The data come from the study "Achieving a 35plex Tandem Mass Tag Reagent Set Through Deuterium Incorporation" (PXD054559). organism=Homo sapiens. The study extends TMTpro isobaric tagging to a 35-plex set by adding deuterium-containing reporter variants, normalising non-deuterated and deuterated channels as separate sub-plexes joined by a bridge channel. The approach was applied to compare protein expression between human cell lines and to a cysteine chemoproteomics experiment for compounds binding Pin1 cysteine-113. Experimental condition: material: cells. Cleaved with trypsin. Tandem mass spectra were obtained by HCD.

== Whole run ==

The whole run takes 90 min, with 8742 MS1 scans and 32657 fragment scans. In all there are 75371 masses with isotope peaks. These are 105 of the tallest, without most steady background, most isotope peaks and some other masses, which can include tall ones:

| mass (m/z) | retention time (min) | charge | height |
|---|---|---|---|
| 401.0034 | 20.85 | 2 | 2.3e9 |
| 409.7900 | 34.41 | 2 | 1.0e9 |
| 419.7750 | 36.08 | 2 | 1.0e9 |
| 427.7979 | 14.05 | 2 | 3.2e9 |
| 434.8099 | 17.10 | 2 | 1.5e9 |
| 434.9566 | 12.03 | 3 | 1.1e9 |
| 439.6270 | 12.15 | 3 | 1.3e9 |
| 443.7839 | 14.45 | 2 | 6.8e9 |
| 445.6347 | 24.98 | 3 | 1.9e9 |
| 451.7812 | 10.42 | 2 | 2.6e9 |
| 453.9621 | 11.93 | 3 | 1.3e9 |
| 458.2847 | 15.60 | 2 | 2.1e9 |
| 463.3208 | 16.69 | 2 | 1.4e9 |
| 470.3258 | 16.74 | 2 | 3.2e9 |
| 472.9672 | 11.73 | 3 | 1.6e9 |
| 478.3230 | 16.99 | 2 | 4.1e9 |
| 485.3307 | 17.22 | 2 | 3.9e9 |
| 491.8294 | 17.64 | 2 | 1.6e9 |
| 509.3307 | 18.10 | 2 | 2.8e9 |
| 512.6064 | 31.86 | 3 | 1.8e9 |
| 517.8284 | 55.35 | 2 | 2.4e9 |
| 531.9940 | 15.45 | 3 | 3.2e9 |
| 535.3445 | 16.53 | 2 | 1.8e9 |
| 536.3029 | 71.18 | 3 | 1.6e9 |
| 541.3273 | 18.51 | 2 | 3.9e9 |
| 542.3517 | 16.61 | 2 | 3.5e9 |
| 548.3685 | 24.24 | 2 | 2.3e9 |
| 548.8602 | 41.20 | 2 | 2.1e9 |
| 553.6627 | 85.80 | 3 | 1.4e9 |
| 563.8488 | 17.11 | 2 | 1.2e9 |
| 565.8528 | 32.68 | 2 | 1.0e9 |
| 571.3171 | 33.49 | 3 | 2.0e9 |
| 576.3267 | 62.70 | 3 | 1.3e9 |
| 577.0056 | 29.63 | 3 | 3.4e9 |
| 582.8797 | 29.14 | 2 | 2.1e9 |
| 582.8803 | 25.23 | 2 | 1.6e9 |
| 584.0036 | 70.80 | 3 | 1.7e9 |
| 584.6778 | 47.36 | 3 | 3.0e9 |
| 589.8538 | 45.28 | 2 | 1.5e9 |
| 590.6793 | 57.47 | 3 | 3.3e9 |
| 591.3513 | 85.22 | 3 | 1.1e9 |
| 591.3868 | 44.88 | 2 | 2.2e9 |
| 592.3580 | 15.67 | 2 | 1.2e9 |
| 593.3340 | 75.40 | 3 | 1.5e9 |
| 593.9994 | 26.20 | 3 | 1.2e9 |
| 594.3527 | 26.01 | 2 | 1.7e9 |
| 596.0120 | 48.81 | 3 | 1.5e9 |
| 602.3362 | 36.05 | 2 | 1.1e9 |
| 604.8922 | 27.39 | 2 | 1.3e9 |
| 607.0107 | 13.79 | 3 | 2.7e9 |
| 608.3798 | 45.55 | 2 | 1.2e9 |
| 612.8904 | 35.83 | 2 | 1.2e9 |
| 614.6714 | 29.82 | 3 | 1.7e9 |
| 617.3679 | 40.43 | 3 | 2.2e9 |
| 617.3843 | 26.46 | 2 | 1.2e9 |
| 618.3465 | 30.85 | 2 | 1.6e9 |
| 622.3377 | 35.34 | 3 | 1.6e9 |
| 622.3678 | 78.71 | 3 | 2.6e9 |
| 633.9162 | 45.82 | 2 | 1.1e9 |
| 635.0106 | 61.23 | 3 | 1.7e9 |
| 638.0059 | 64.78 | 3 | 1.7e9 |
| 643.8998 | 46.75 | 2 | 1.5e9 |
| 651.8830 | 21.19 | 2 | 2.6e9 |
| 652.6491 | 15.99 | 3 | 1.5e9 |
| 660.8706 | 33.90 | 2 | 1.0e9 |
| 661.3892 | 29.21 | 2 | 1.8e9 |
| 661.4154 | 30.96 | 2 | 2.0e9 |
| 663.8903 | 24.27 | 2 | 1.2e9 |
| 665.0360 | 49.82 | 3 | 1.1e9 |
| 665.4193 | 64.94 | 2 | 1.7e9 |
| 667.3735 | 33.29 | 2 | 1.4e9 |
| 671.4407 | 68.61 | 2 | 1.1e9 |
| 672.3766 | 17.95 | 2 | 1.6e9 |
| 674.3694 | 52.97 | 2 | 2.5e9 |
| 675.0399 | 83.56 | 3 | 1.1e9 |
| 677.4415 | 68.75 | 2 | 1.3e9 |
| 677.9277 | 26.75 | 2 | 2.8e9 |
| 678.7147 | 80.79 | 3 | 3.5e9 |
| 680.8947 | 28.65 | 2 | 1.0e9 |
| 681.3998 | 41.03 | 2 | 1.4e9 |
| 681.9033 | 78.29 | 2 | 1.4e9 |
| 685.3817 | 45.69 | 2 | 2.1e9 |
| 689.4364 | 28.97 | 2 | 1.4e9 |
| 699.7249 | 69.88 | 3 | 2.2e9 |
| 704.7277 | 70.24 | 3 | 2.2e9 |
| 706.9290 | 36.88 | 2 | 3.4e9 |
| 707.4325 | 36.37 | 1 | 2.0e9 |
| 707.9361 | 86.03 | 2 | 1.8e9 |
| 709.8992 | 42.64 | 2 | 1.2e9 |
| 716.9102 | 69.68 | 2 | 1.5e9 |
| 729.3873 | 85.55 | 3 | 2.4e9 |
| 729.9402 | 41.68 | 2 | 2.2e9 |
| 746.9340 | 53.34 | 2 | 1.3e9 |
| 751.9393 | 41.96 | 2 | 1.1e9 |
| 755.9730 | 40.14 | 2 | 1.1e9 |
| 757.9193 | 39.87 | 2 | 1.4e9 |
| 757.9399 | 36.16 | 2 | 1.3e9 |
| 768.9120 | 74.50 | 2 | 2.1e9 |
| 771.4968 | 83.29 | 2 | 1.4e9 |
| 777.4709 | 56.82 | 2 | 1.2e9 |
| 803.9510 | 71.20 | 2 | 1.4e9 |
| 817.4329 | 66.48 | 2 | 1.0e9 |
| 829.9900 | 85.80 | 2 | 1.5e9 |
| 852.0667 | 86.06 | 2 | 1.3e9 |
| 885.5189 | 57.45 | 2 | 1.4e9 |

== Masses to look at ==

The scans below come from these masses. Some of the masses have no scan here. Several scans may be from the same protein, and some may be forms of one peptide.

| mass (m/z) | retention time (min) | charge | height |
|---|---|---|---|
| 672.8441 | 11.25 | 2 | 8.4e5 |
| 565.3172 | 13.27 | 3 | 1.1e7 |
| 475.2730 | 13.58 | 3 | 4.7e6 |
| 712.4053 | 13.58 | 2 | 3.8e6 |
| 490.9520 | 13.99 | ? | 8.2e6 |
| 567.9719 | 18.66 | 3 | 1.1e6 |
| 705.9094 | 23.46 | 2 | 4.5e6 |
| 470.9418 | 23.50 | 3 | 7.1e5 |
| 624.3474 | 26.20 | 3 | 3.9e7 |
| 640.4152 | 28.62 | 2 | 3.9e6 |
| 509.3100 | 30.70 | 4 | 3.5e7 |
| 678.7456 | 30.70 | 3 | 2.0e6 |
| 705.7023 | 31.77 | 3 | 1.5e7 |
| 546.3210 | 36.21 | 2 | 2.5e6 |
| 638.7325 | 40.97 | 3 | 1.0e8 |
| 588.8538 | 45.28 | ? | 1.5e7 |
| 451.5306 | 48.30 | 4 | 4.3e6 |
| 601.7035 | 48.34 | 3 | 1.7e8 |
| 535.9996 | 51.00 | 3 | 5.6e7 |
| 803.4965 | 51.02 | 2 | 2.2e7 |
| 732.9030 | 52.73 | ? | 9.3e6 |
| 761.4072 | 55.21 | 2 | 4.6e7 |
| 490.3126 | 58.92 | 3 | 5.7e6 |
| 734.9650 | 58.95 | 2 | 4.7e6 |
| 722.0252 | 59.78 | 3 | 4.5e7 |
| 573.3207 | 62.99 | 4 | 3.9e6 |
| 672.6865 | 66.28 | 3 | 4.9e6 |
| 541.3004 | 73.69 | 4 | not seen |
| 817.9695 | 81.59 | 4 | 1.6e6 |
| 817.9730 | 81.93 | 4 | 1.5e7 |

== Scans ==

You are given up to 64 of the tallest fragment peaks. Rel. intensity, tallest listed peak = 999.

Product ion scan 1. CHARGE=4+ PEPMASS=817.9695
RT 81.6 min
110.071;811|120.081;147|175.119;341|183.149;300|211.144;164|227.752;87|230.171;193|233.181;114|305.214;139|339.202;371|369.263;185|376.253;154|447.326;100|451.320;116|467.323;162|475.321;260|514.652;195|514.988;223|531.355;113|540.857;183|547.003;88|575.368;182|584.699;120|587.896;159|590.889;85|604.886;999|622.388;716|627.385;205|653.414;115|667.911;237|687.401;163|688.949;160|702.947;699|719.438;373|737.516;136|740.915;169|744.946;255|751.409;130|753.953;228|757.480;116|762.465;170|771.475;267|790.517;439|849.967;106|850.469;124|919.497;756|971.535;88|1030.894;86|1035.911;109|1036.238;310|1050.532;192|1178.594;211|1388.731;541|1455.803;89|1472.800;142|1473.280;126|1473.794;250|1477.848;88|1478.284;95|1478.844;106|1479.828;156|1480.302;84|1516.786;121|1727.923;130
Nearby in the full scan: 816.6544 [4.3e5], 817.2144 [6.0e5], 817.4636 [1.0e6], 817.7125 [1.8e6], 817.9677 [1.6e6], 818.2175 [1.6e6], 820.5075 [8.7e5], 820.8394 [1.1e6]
Peak assignments:
110.071 immonium H
120.081 immonium F
175.119 y1
183.149 internal-PI-CO
211.144 internal-PI
305.214 intact tag
339.202 internal-PIQ
369.263 b1 2+
467.323 b3 2+
514.652 b8 3+
514.988 b8 3+ M+1
540.857 b4 2+
547.003 b9 3+
584.699 b10 3+
604.886 b5 2+
653.414 b6 2+
702.947 b7 2+
737.516 b1
751.409 y6
762.465 b8-H2O 2+
771.475 b8 2+
919.497 y8
1050.532 y9
1178.594 y10
1388.731 y12
1727.923 y15
Top hit: [TMTpro]-K[TMTpro]PVFQPVHPIQ[Deamidated]PIQMPAFTTVQR
Reliability: leaning
Could also be: [TMTpro]-K[TMTpro]PVFQPVHPIQPIQMPAFTTVQR via the M+1 peak [doubtful]
The extra dalton could be deamidation or an isotope peak.

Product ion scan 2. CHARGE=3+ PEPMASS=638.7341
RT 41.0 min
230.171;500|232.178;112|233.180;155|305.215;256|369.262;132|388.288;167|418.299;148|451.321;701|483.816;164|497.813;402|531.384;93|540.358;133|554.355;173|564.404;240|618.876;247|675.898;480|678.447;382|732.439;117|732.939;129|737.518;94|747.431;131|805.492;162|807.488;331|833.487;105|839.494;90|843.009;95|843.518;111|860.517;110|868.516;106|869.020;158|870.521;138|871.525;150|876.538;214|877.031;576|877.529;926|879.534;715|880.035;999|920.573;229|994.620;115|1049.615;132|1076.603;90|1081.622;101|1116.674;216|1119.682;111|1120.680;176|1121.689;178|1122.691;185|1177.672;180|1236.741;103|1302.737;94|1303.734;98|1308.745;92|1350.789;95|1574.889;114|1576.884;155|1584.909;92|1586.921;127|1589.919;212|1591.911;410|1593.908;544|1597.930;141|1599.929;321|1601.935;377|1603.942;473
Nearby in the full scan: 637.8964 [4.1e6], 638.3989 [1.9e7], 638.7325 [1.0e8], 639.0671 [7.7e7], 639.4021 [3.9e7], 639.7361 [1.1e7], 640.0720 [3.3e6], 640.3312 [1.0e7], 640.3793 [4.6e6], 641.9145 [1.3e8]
Peak assignments:
305.215 intact tag
369.262 b1 2+
451.321 y1
497.813 b3 2+
554.355 b4 2+
564.404 y2
618.876 b5 2+
675.898 b6 2+
678.447 y3
732.439 b7 2+
732.939 b7 2+ M+1
737.518 b1
807.488 y4
920.573 y5
994.620 b3
1049.615 y6
1177.672 y7
1236.741 b5
1350.789 b6
Top hit: [TMTpro]-K[TMTpro]QELENLK[TMTpro]
Reliability: leaning
Could also be: [TMTpro]-K[TMTpro]QEIENLK[TMTpro] [doubtful]
Mass alone cannot separate the I and L versions.

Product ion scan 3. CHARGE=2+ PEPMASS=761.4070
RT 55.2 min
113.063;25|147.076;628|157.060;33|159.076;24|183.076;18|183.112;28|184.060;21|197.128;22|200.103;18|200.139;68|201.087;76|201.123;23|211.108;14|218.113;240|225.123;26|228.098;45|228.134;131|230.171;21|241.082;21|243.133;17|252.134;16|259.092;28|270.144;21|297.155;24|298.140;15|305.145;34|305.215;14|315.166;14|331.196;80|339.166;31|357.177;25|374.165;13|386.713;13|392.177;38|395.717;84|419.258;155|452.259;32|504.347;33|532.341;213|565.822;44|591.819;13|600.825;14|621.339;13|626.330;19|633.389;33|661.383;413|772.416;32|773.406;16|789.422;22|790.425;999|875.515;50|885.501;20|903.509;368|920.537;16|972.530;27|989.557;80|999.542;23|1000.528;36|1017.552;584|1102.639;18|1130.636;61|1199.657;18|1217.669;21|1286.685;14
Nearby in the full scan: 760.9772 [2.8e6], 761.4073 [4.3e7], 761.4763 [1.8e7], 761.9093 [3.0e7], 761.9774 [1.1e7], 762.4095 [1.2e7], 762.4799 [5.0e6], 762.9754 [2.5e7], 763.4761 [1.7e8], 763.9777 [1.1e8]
Peak assignments:
147.076 y1
159.076 internal-SA
183.112 internal-IS-H2O
200.103 y2-H2O
200.139 internal-LN-CO
201.087 y2-NH3
201.123 internal-IS
218.113 y2
225.123 internal-LE-H2O
228.134 internal-LN
241.082 internal-EE-H2O
243.133 internal-LE
259.092 internal-EE
297.155 internal-NIS-H2O
305.145 y3
305.215 intact tag
315.166 internal-NIS
339.166 internal-ELN-H2O
357.177 internal-ELN
374.165 y4-H2O
392.177 y4
419.258 b1
504.347 a2
532.341 b2
633.389 a3
661.383 b3
772.416 b4-H2O
773.406 b4-NH3
790.425 b4
875.515 a5
885.501 b5-H2O
903.509 b5
989.557 a6
999.542 b6-H2O
1000.528 b6-NH3
1017.552 b6
1102.639 a7
1130.636 b7
1199.657 b8-H2O
1217.669 b8
1286.685 b9-H2O
Top hit: [TMTpro]-NLEELNISSAQ
Reliability: confident

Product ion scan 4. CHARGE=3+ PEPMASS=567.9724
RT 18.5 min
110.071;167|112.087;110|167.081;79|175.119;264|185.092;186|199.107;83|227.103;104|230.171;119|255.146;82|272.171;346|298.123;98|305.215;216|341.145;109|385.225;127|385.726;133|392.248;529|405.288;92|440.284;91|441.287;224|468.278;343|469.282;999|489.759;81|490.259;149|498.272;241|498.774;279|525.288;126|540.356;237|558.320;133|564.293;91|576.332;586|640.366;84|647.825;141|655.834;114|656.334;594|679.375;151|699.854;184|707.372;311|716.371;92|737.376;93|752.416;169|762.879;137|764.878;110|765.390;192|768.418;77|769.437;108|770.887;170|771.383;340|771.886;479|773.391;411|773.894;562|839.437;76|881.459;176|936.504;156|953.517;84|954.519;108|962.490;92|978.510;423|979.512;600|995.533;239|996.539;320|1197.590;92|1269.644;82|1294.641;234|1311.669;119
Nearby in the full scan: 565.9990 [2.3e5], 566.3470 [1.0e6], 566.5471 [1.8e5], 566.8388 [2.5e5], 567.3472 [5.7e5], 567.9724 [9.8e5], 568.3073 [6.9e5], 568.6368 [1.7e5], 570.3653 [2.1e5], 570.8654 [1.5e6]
Peak assignments:
112.087 immonium R-NH3
175.119 y1
255.146 y2-NH3
272.171 y2
305.215 intact tag
341.145 internal-PEN
385.225 y6 2+
392.248 b1
489.759 y8-NH3 2+
498.272 y8 2+
498.774 y8 2+ M+1
525.288 y4-NH3
558.320 b3-H2O
576.332 b3
655.834 y11 2+
679.375 a4
707.372 b4
752.416 y6-NH3
769.437 y6
881.459 y7-NH3
978.510 y8-NH3
995.533 y8
Top hit: [TMTpro]-SPSMPENLNRPR
Reliability: confident

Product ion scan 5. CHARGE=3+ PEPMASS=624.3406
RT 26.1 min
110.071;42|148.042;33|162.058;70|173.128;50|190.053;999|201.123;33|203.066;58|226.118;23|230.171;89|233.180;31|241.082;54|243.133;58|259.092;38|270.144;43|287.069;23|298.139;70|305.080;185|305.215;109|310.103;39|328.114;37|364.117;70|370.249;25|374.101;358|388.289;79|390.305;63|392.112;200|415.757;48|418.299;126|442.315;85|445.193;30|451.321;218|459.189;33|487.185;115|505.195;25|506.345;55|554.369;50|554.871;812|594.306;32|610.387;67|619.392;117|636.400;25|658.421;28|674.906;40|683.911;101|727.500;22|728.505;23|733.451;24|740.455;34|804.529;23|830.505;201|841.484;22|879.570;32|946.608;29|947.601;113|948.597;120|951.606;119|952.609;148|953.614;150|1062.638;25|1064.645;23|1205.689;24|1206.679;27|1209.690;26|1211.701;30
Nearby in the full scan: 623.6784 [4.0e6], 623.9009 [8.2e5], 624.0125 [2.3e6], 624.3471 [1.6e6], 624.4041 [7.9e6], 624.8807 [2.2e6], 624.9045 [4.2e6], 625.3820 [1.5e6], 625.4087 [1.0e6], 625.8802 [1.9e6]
Peak assignments:
162.058 a1
173.128 internal-SL-CO
190.053 b1
201.123 internal-SL
203.066 internal-DS
226.118 internal-PQ
241.082 b2-CH4SO
243.133 internal-LE
259.092 internal-EE
287.069 b2-H2O
305.080 b2
305.215 intact tag
328.114 b3-CH4SO
364.117 a3
374.101 b3-H2O
392.112 b3
442.315 y2 2+
445.193 internal-DSLE
451.321 y1
487.185 b4-H2O
505.195 b4
506.345 y3 2+
554.871 y4 2+
610.387 y5-H2O 2+
619.392 y5 2+
658.421 internal-PQK[TMTpro]
674.906 y6-H2O 2+
683.911 y6 2+
740.455 y7 2+
841.484 y9 2+
Top hit: [Acetyl]-M[Oxidation]DSLEEPQK[TMTpro]K[TMTpro]
Reliability: confident

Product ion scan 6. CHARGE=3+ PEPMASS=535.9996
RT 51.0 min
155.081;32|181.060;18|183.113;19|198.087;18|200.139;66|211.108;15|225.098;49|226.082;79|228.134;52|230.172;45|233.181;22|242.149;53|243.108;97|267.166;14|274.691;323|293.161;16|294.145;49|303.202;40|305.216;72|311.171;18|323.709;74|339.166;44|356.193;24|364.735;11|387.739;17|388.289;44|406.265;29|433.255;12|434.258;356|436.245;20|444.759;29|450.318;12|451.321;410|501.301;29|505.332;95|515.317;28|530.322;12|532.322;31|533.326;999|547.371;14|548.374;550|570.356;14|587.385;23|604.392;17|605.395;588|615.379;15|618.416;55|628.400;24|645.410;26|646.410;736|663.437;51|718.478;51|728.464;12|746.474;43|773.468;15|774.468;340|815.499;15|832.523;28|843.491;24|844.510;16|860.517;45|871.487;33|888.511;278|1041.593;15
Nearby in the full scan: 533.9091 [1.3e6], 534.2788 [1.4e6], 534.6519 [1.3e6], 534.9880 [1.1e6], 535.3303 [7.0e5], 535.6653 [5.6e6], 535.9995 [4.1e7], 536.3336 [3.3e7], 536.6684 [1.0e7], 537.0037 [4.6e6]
Peak assignments:
155.081 internal-GP
200.139 internal-NL-CO
228.134 internal-NL
242.149 internal-LQ
243.108 internal-QN
274.691 y2 2+
303.202 y3 2+
305.216 intact tag
356.193 internal-LQN
406.265 a1
434.258 b1
451.321 y1
505.332 a2
515.317 b2-H2O
530.322 prec-NH3 3+
533.326 b2
548.374 y2
587.385 y3-H2O
605.395 y3
618.416 a3
628.400 b3-H2O
646.410 b3
718.478 y4
746.474 a4
774.468 b4
815.499 y5-NH3
832.523 y5
860.517 a5
871.487 b5-NH3
888.511 b5
1041.593 b7-NH3
Top hit: [TMTpro]-EVLQNLGPK[TMTpro]
Reliability: confident

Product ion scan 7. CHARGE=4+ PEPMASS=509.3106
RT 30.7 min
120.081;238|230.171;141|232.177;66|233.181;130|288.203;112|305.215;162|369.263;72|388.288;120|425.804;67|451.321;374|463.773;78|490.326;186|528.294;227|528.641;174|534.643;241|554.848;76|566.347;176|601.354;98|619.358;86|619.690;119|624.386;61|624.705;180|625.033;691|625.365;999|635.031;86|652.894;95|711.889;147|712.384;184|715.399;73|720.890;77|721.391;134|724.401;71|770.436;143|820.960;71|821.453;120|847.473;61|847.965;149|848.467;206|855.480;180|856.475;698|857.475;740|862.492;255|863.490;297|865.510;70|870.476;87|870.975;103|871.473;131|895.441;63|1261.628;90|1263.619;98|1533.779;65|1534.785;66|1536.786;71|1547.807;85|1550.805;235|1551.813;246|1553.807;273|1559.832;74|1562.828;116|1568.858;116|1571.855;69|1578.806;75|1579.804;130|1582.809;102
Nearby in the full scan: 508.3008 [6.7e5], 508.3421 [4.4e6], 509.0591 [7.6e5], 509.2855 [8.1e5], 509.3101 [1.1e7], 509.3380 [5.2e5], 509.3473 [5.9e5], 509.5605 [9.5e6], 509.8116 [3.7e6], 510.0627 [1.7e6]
Peak assignments:
120.081 immonium F
305.215 intact tag
369.263 b1 2+
425.804 b2 2+
451.321 y1
463.773 y5 2+
490.326 b3 2+
528.294 y6 2+
528.641 b8 3+
554.848 b4 2+
566.347 y2
624.386 b5-NH3 2+
652.894 b6-NH3 2+
770.436 y4
Top hit: [TMTpro]-K[TMTpro]LEERGFDK[TMTpro]
Reliability: confident

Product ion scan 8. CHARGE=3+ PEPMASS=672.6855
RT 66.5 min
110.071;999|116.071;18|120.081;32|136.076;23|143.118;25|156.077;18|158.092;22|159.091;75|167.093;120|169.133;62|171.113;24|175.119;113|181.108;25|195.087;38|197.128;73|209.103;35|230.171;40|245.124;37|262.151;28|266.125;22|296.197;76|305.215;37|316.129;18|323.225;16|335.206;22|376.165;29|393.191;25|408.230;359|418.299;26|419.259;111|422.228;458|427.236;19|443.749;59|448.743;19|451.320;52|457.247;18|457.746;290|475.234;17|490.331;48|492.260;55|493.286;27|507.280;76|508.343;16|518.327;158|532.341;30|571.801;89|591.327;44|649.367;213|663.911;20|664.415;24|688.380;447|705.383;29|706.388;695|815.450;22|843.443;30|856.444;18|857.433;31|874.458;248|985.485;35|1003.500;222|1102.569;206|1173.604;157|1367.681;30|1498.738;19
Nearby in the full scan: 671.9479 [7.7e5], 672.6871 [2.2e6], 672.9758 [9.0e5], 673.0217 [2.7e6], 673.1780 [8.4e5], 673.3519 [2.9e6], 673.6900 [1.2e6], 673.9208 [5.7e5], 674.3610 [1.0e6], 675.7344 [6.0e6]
Peak assignments:
110.071 immonium H
143.118 internal-AV-CO
158.092 y1-NH3
159.091 immonium W
167.093 internal-GH-CO
169.133 internal-PV-CO
171.113 internal-AV
175.119 y1
181.108 internal-HA-CO
195.087 internal-GH
197.128 internal-PV
209.103 internal-HA
245.124 y2-NH3
262.151 y2
266.125 internal-GHA
296.197 internal-PVV
305.215 intact tag
316.129 internal-EW
376.165 y3-NH3
393.191 y3
419.259 b1
422.228 b5 2+
427.236 internal-PVVM
448.743 b6-H2O 2+
457.746 b6 2+
475.234 y4-NH3
490.331 a2
492.260 y4
507.280 b7 2+
518.327 b2
571.801 b8 2+
591.327 y5
649.367 b3
688.380 y6
706.388 b4
815.450 a5
843.443 b5
856.444 y7-H2O
857.433 y7-NH3
874.458 y7
985.485 y8-H2O
1003.500 y8
1102.569 y9
1173.604 y10
1367.681 y12
1498.738 y13
Top hit: [TMTpro]-NVMGHAVEWPVVMSR
Reliability: confident

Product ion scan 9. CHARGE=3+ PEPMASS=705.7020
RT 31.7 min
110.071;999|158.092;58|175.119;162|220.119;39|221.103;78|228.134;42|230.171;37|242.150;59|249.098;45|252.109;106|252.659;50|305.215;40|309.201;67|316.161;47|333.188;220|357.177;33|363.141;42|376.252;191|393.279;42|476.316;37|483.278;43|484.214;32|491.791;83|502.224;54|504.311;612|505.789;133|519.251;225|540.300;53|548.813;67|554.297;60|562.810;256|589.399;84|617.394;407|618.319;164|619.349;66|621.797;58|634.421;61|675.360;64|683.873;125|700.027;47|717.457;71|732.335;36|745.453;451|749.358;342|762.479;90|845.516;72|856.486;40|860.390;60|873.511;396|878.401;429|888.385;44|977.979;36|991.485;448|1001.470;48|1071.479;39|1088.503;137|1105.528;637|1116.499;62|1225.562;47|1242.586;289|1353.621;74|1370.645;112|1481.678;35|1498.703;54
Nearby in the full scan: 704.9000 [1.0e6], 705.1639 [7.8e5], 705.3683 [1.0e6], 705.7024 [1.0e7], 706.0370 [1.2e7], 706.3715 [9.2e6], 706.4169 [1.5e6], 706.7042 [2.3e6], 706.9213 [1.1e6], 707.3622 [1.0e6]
Peak assignments:
110.071 immonium H
158.092 y1-NH3
175.119 y1
228.134 internal-NL
242.150 internal-QL
252.109 internal-HN
305.215 intact tag
316.161 y3-NH3
333.188 y3
357.177 internal-NLE
376.252 b1
476.316 a2
502.224 y5-NH3
504.311 b2
505.789 b6 2+
519.251 y5
554.297 b7-NH3 2+
562.810 b7 2+
589.399 a3
617.394 b3
618.319 y6
619.349 b8 2+
621.797 y11 2+
675.360 b9-NH3 2+
683.873 b9 2+
700.027 prec-NH3 3+
717.457 a4
732.335 y7-NH3
745.453 b4
749.358 y7
845.516 a5
856.486 b5-NH3
860.390 y8-H2O
873.511 b5
878.401 y8
991.485 y9
1088.503 y10-NH3
1105.528 y10
1225.562 y11-NH3
1242.586 y11
1353.621 y12-NH3
1370.645 y12
1481.678 y13-NH3
1498.703 y13
Top hit: [TMTpro]-AQLQQHNLEMVGEGTR
Reliability: confident

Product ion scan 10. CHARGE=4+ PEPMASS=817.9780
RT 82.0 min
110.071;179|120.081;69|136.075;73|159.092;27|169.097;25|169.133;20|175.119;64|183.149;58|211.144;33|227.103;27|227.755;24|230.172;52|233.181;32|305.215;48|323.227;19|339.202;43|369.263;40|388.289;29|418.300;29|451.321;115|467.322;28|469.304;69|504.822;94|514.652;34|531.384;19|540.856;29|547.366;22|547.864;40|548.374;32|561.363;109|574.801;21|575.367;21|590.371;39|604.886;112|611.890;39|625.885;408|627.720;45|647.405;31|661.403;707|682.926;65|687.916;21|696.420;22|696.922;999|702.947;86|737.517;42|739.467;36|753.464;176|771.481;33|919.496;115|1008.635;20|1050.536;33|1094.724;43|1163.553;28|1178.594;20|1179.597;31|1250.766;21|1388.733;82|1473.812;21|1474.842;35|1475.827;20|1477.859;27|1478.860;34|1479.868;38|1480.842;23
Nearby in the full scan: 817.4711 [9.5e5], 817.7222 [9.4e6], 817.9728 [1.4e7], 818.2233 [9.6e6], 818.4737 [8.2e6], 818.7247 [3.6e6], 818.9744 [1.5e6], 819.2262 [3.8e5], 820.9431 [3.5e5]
Peak assignments:
110.071 immonium H
120.081 immonium F
175.119 y1
305.215 intact tag
339.202 internal-PIQ
369.263 b1 2+
467.322 b3 2+
514.652 b8 3+
540.856 b4 2+
604.886 b5 2+
702.947 b7 2+
737.517 b1
771.481 b8 2+
919.496 y8
1050.536 y9
1178.594 y10
1179.597 y10 M+1
1388.733 y12
1474.842 b21-NH3 2+
Top hit: [TMTpro]-K[TMTpro]PVFQPVHPIQPIQMPAFTTVQR via the M+1 peak
Reliability: fairly confident

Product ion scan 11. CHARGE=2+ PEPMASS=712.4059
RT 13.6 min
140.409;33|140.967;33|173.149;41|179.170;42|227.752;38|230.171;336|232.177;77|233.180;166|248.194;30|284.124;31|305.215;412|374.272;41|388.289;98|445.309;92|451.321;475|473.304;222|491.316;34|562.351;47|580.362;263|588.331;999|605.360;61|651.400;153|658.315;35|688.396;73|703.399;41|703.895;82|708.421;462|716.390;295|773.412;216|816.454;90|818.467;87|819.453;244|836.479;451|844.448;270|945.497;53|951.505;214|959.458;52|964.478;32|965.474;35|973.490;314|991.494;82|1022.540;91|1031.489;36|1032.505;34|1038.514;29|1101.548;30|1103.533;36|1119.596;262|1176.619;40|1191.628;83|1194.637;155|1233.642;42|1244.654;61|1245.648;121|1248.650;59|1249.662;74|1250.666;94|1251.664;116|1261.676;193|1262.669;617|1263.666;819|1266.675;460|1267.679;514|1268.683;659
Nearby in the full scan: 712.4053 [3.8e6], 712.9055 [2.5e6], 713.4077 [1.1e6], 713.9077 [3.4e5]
Peak assignments:
305.215 intact tag
374.272 a1
445.309 a2
451.321 y1
473.304 b2
562.351 y2-H2O
580.362 y2
588.331 b3
651.400 y3
688.396 a4
703.399 prec-H2O 2+
703.895 prec-NH3 2+
708.421 y4
716.390 b4
773.412 b5
816.454 a6
818.467 y5-H2O
819.453 y5-NH3
836.479 y5
844.448 b6
945.497 a7
951.505 y6
973.490 b7
1022.540 y7
Top hit: [TMTpro]-PADQGAEK[TMTpro]
Reliability: confident

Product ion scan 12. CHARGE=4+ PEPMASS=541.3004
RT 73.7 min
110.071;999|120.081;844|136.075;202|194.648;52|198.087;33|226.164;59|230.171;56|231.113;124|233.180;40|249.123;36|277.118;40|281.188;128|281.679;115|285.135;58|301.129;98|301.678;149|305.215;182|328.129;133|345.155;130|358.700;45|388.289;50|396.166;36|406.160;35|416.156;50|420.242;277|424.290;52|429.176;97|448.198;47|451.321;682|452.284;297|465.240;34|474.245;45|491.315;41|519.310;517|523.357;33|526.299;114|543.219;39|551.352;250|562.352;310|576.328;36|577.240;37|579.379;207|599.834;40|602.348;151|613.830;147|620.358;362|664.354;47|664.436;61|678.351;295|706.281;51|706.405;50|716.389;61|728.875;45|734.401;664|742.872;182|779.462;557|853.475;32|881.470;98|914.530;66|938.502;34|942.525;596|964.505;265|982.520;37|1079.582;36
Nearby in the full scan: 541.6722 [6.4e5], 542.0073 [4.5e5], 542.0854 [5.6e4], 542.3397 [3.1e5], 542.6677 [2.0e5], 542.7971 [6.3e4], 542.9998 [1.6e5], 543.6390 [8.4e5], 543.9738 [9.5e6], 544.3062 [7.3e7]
Peak assignments:
110.071 immonium H
120.081 immonium F
136.075 immonium Y
226.164 y1 2+
249.123 internal-FE-CO
277.118 internal-FE
281.679 y2-NH3 2+
285.135 internal-HF
301.129 internal-YH
305.215 intact tag
406.160 internal-FEE
416.156 internal-DYH
424.290 a1
448.198 internal-YHF
451.321 y1
452.284 b1
523.357 a2
543.219 internal-HFEE
551.352 b2
562.352 y2-NH3
577.240 internal-YHFE
579.379 y2
613.830 b7 2+
664.436 b3
678.351 b8 2+
742.872 b9 2+
779.462 b4
914.530 a5
942.525 b5
1079.582 b6
Top hit: [TMTpro]-FVLDYHFEEVQK[TMTpro]
Reliability: confident

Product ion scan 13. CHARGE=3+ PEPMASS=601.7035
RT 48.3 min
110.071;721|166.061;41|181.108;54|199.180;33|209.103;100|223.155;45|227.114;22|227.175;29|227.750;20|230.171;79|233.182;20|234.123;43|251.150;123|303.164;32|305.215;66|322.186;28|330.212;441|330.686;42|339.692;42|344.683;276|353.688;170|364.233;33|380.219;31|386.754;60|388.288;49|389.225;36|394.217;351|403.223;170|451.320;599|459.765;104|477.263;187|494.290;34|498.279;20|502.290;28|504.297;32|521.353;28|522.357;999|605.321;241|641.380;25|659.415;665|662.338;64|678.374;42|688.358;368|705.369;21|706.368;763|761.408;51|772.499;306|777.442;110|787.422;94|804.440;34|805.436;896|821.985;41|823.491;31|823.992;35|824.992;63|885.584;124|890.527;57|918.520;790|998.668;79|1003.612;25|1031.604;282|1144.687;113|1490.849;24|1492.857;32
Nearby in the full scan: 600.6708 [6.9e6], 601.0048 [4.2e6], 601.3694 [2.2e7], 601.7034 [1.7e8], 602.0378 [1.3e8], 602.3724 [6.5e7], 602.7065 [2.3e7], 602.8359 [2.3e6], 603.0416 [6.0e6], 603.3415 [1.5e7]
Peak assignments:
110.071 immonium H
181.108 internal-HA-CO
199.180 internal-LI-CO
209.103 internal-HA
223.155 internal-LH-CO
227.175 internal-LI
251.150 internal-LH
305.215 intact tag
322.186 internal-LHA
330.212 y3 2+
364.233 internal-ILH
386.754 y4 2+
451.320 y1
477.263 b2
522.357 y2
605.321 b3
641.380 b9 2+
659.415 y3
678.374 a4
688.358 b4-H2O
706.368 b4
772.499 y4
777.442 a5
787.422 b5-H2O
805.436 b5
885.584 y5
890.527 a6
918.520 b6
998.668 y6
1003.612 a7
1031.604 b7
1144.687 b8
Top hit: [TMTpro]-GDQTVLILHAK[TMTpro]
Reliability: confident

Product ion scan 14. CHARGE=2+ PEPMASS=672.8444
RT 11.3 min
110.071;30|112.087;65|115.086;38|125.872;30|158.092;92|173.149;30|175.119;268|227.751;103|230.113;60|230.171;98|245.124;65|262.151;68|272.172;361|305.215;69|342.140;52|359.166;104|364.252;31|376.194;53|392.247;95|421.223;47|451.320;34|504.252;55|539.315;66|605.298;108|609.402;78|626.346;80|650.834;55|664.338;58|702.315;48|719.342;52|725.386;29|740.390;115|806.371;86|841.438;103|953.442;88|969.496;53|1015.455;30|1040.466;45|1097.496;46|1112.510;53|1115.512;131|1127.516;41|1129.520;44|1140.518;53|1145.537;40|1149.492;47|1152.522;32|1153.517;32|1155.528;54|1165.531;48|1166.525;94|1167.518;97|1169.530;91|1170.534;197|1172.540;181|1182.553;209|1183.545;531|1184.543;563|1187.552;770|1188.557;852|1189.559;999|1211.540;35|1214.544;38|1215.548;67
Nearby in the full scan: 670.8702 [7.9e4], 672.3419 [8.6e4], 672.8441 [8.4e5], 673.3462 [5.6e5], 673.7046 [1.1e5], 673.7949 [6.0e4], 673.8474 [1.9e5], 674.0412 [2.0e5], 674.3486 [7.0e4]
Peak assignments:
112.087 immonium R-NH3
158.092 y1-NH3
175.119 y1
245.124 y2-NH3
262.151 y2
305.215 intact tag
359.166 y3-NH3
364.252 a1
376.194 y3
392.247 b1
504.252 y4
539.315 b2
605.298 y5
626.346 b3
664.338 prec-NH3 2+
702.315 y6-NH3
719.342 y6
740.390 b4
806.371 y7
841.438 b5
953.442 y8
969.496 b6
Top hit: [TMTpro]-SFSNTQNSR
Reliability: confident

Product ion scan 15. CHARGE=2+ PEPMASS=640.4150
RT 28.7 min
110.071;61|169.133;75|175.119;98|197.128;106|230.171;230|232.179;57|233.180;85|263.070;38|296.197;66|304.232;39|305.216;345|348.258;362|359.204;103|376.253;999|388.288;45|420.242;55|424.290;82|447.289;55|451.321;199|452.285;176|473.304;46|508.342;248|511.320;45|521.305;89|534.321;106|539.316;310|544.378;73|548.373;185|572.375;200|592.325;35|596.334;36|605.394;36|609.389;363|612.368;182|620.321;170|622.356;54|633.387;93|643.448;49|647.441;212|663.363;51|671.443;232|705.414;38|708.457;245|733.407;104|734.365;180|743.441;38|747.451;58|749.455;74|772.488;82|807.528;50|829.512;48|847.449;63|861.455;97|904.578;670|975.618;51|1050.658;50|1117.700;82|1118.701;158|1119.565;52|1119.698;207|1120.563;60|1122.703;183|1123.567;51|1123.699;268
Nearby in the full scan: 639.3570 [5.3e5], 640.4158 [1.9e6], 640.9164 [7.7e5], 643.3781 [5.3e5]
Peak assignments:
169.133 internal-PV-CO
197.128 internal-PV
296.197 internal-PVV
305.216 intact tag
348.258 a1
376.253 b1
451.321 y1
473.304 b2
508.342 y2
544.378 a3
572.375 b3
609.389 y3
643.448 a4
671.443 b4
708.457 y4
772.488 b5
807.528 y5
829.512 b6
904.578 y6
Top hit: [TMTpro]-APVVTGK[TMTpro]
Reliability: confident

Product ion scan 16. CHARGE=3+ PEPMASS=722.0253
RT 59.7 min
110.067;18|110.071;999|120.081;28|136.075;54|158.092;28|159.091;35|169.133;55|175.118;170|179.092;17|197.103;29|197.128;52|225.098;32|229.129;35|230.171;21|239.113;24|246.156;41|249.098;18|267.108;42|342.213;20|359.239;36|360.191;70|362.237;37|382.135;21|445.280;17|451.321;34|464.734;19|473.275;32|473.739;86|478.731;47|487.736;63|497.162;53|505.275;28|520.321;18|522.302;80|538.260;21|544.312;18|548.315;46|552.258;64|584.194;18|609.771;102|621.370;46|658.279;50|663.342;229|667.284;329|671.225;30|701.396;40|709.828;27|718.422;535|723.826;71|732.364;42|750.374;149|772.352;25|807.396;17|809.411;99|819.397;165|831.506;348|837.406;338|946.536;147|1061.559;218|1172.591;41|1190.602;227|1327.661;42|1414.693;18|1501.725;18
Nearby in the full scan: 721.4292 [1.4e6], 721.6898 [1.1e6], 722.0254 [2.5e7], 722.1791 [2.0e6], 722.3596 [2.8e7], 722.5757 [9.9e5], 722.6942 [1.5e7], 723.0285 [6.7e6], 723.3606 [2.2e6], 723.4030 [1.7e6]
Peak assignments:
110.071 immonium H
136.075 immonium Y
158.092 y1-NH3
159.091 immonium W
169.133 internal-PV-CO
175.118 y1
197.103 internal-SH-CO
197.128 internal-PV
225.098 internal-SH
229.129 y2-NH3
239.113 internal-HE-CO
246.156 y2
249.098 internal-HE-H2O
267.108 internal-HE
342.213 y3-NH3
359.239 y3
360.191 internal-PVY
362.237 b1
382.135 internal-HED
473.275 internal-LPVY
478.731 b6-H2O 2+
487.736 b6 2+
497.162 internal-HEDD
505.275 y4-NH3
520.321 a2
522.302 y4
544.312 internal-PVYLA
548.315 b2
552.258 b7 2+
609.771 b8 2+
621.370 y5
658.279 b9-H2O 2+
663.342 b3
667.284 b9 2+
701.396 y6-NH3
718.422 y6
723.826 b10 2+
732.364 b4-H2O
750.374 b4
772.352 b11 2+
809.411 a5
819.397 b5-H2O
831.506 y7
837.406 b5
946.536 y8
1061.559 y9
1172.591 y10-H2O
1190.602 y10
1327.661 y11
1414.693 y12
1501.725 y13
Top hit: [TMTpro]-GWDSSHEDDLPVYLAR
Reliability: confident

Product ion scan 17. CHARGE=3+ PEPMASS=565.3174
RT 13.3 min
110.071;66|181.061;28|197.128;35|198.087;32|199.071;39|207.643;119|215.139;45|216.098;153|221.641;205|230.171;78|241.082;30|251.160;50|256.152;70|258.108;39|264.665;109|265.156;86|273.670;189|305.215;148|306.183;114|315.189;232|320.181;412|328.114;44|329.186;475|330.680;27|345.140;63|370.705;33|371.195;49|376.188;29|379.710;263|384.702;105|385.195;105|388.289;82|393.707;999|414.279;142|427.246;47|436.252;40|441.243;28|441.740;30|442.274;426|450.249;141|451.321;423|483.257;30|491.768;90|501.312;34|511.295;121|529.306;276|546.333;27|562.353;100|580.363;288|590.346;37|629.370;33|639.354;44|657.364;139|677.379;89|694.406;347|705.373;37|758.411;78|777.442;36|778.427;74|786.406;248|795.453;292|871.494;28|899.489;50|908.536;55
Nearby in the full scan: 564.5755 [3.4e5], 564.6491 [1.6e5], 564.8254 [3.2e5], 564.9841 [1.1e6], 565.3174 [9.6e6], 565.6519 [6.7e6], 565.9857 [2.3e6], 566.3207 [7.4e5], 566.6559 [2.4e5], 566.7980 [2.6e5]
Peak assignments:
110.071 immonium H
197.128 internal-LT-H2O
198.087 internal-SQ-H2O
215.139 internal-LT
216.098 internal-SQ
221.641 b1 2+
256.152 b2-H2O 2+
258.108 internal-QE
265.156 b2 2+
305.215 intact tag
320.181 b3-H2O 2+
329.186 b3 2+
345.140 internal-SQE
371.195 internal-QEL
384.702 b4-H2O 2+
385.195 b4-NH3 2+
393.707 b4 2+
414.279 a1
441.243 b5-H2O 2+
441.740 b5-NH3 2+
442.274 b1
450.249 b5 2+
451.321 y1
491.768 b6-H2O 2+
501.312 a2
511.295 b2-H2O
529.306 b2
562.353 y2-H2O
580.363 y2
629.370 a3
639.354 b3-H2O
657.364 b3
677.379 y3-NH3
694.406 y3
758.411 a4
777.442 y4-H2O
778.427 y4-NH3
786.406 b4
795.453 y4
871.494 a5
899.489 b5
908.536 y5
Top hit: [TMTpro]-HSQELTNEK[TMTpro]
Reliability: confident

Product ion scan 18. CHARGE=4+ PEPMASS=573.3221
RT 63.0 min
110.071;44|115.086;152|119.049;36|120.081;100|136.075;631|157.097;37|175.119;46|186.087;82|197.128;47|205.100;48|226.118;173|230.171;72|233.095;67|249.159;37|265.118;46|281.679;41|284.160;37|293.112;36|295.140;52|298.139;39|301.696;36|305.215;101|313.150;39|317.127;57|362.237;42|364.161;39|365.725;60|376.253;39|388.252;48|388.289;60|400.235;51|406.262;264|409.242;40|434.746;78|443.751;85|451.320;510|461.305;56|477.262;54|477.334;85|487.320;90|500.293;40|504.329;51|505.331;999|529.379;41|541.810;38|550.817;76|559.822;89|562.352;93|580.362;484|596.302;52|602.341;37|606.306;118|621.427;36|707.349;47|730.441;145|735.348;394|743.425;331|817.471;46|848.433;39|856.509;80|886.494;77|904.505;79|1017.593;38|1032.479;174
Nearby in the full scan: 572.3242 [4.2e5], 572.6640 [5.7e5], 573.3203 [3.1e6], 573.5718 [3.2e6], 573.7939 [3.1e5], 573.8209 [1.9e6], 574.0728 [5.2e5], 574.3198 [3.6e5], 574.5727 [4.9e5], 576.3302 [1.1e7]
Peak assignments:
136.075 immonium Y
186.087 internal-GQ
197.128 internal-VP
205.100 internal-TM-CO
226.118 internal-PQ
233.095 internal-TM
265.118 internal-YE-CO
281.679 y2-H2O 2+
293.112 internal-YE
295.140 internal-PQS-H2O
305.215 intact tag
313.150 internal-PQS
317.127 internal-MGQ
406.262 b1
451.320 y1
477.334 a2
487.320 b2-H2O
505.331 b2
562.352 y2-H2O
580.362 y2
730.441 b4
743.425 y3
817.471 b5
856.509 y4
886.494 b6-H2O
904.505 b6
1017.593 b7
Top hit: [TMTpro]-TVPQSSLTMGQLYEK[TMTpro]
Reliability: confident

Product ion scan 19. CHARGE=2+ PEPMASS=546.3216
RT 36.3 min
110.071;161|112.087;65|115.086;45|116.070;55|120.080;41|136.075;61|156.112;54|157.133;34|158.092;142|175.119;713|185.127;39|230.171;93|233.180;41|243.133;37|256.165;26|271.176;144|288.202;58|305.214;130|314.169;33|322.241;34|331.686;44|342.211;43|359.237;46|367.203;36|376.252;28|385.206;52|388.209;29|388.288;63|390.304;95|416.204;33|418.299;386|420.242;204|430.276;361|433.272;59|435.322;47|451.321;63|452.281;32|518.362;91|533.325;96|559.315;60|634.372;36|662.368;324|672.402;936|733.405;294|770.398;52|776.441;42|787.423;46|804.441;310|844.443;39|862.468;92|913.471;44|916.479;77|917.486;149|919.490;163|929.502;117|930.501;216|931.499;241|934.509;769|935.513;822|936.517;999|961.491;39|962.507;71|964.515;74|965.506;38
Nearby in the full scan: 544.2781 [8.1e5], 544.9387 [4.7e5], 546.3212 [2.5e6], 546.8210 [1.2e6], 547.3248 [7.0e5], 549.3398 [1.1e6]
Peak assignments:
112.087 immonium R-NH3
158.092 y1-NH3
175.119 y1
256.165 internal-AAL
271.176 y2-NH3
288.202 y2
305.214 intact tag
314.169 internal-LEA
342.211 y3-NH3
359.237 y3
385.206 internal-LEAA
420.242 b1
430.276 y4
533.325 b2
559.315 y5
634.372 a3
662.368 b3
672.402 y6
733.405 b4
776.441 a5
804.441 b5
Top hit: [TMTpro]-DLEAALR
Reliability: confident

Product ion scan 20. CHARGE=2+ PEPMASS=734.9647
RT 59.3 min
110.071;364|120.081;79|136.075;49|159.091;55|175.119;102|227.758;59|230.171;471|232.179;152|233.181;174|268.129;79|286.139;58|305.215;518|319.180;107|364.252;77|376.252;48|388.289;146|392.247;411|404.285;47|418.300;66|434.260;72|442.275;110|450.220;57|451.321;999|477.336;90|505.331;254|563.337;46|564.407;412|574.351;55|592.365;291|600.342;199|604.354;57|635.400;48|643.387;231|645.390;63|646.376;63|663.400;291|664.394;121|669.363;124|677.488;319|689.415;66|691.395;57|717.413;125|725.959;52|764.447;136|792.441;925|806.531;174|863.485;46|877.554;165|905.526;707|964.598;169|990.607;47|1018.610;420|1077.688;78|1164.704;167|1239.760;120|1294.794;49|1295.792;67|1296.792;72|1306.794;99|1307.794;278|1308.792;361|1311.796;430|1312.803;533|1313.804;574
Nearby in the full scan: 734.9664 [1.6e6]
Peak assignments:
305.215 intact tag
364.252 a1
392.247 b1
451.321 y1
477.336 a2
505.331 b2
564.407 y2
574.351 b3-H2O
592.365 b3
645.390 b4-H2O
663.400 b4
677.488 y3
725.959 prec-H2O 2+
764.447 a5
792.441 b5
806.531 y4
905.526 b6
964.598 y6
1018.610 b7
1077.688 y7
Top hit: [TMTpro]-SLSAELLK[TMTpro]
Reliability: confident

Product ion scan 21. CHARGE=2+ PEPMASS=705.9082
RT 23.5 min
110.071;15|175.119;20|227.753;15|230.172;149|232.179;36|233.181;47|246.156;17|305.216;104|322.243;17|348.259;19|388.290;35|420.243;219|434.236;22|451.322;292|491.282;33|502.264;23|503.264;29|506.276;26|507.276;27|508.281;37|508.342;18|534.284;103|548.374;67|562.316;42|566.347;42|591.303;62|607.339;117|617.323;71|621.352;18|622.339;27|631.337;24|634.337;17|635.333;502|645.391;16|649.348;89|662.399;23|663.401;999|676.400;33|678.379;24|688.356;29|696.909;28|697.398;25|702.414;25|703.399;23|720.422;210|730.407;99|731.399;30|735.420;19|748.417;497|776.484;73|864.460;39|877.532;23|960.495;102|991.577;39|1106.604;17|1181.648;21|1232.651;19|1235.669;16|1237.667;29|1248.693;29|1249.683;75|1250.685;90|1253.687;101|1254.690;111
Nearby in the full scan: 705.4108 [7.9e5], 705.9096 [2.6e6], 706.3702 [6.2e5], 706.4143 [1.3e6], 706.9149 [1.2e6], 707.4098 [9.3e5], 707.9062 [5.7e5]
Peak assignments:
305.216 intact tag
420.243 b1
451.322 y1
534.284 b2
566.347 y2
607.339 a3
617.323 b3-H2O
635.333 b3
645.391 y3-H2O
663.401 y3
696.909 prec-H2O 2+
697.398 prec-NH3 2+
720.422 a4
730.407 b4-H2O
748.417 b4
776.484 y4
877.532 y5
960.495 b6
991.577 y6
Top hit: [TMTpro]-DNTIPDK[TMTpro]
Reliability: confident

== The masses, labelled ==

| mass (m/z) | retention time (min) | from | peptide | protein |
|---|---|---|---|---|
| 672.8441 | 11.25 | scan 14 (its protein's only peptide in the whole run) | [TMTpro]-SFSNTQNSR | NEK3 (rests on one peptide) |
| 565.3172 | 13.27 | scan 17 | [TMTpro]-HSQELTNEK[TMTpro] | SASS6 |
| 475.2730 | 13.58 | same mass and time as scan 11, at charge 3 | [TMTpro]-PADQGAEK[TMTpro] | CNOT10 |
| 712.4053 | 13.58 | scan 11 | [TMTpro]-PADQGAEK[TMTpro] | CNOT10 |
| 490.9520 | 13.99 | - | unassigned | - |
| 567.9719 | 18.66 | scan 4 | [TMTpro]-SPSMPENLNRPR | CDC25C |
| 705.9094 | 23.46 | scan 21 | [TMTpro]-DNTIPDK[TMTpro] | CDC25C |
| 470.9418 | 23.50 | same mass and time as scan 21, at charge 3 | [TMTpro]-DNTIPDK[TMTpro] | CDC25C |
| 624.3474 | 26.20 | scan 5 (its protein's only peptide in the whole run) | [Acetyl]-M[Oxidation]DSLEEPQK[TMTpro]K[TMTpro] | ATF7IP (rests on one peptide) |
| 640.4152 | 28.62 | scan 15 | [TMTpro]-APVVTGK[TMTpro] | RBPJ |
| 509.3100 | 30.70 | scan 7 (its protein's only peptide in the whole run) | [TMTpro]-K[TMTpro]LEERGFDK[TMTpro] | BANF1 (rests on one peptide) |
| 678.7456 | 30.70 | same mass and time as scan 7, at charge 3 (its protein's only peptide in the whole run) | [TMTpro]-K[TMTpro]LEERGFDK[TMTpro] | BANF1 (rests on one peptide) |
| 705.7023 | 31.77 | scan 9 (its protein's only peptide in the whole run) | [TMTpro]-AQLQQHNLEMVGEGTR | USF2 (rests on one peptide) |
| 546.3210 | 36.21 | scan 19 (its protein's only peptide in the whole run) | [TMTpro]-DLEAALR | P3H2 (rests on one peptide) |
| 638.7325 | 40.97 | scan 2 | [TMTpro]-K[TMTpro]QELENLK[TMTpro] (I or L uncertain) | CNOT10 (or a close relative) |
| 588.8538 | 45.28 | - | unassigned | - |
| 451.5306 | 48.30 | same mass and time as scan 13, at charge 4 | [TMTpro]-GDQTVLILHAK[TMTpro] | RBPJ (or a close relative) |
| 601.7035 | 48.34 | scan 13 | [TMTpro]-GDQTVLILHAK[TMTpro] | RBPJ (or a close relative) |
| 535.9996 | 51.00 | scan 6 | [TMTpro]-EVLQNLGPK[TMTpro] | DPYSL3 |
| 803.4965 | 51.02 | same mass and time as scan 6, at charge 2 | [TMTpro]-EVLQNLGPK[TMTpro] | DPYSL3 |
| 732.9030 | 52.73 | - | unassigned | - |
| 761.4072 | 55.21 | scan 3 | [TMTpro]-NLEELNISSAQ | MRPS17 |
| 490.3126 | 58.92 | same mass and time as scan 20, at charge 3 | [TMTpro]-SLSAELLK[TMTpro] | SASS6 |
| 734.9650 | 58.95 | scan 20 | [TMTpro]-SLSAELLK[TMTpro] | SASS6 |
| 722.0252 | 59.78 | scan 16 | [TMTpro]-GWDSSHEDDLPVYLAR | DPYSL3 |
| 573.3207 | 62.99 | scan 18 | [TMTpro]-TVPQSSLTMGQLYEK[TMTpro] | GABARAPL2 |
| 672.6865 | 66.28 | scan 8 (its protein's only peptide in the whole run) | [TMTpro]-NVMGHAVEWPVVMSR | ATR (rests on one peptide) |
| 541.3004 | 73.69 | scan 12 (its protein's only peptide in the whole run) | [TMTpro]-FVLDYHFEEVQK[TMTpro] | CPNE2 (rests on one peptide) |
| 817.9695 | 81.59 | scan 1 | [TMTpro]-K[TMTpro]PVFQPVHPIQ[Deamidated]PIQMPAFTTVQR (uncertain) | CNOT10 |
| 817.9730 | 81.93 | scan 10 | [TMTpro]-K[TMTpro]PVFQPVHPIQPIQMPAFTTVQR via the M+1 peak | CNOT10 |

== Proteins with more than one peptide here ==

- Scans 1, 2, 10 and 11: 3 peptides of CCR4-NOT transcription complex subunit 10 (CNOT10, Q9H9A5). These scans cover residues 6-13, 525-532 and 721-743 of its 744 residues. 1 of the peptides could also come from a close relative.
- Scans 4 and 21: 2 peptides of M-phase inducer phosphatase 3 (CDC25C, P30307). These scans cover residues 214-225 and 234-240 of its 473 residues.
- Scans 6 and 16: 2 peptides of Isoform LCRMP-4 of Dihydropyrimidinase-related protein 3 (DPYSL3, Q14195-2). These scans cover residues 7-22 and 117-125 of its 684 residues.
- Scans 13 and 15: 2 peptides of Isoform 7 of Recombining binding protein suppressor of hairless (RBPJ, Q06330-7). These scans cover residues 2-8 and 31-41 of its 487 residues. 1 of the peptides could also come from a close relative.
- Scans 17 and 20: 2 peptides of Spindle assembly abnormal protein 6 homolog (SASS6, Q6UVJ0). These scans cover residues 210-218 and 375-382 of its 657 residues.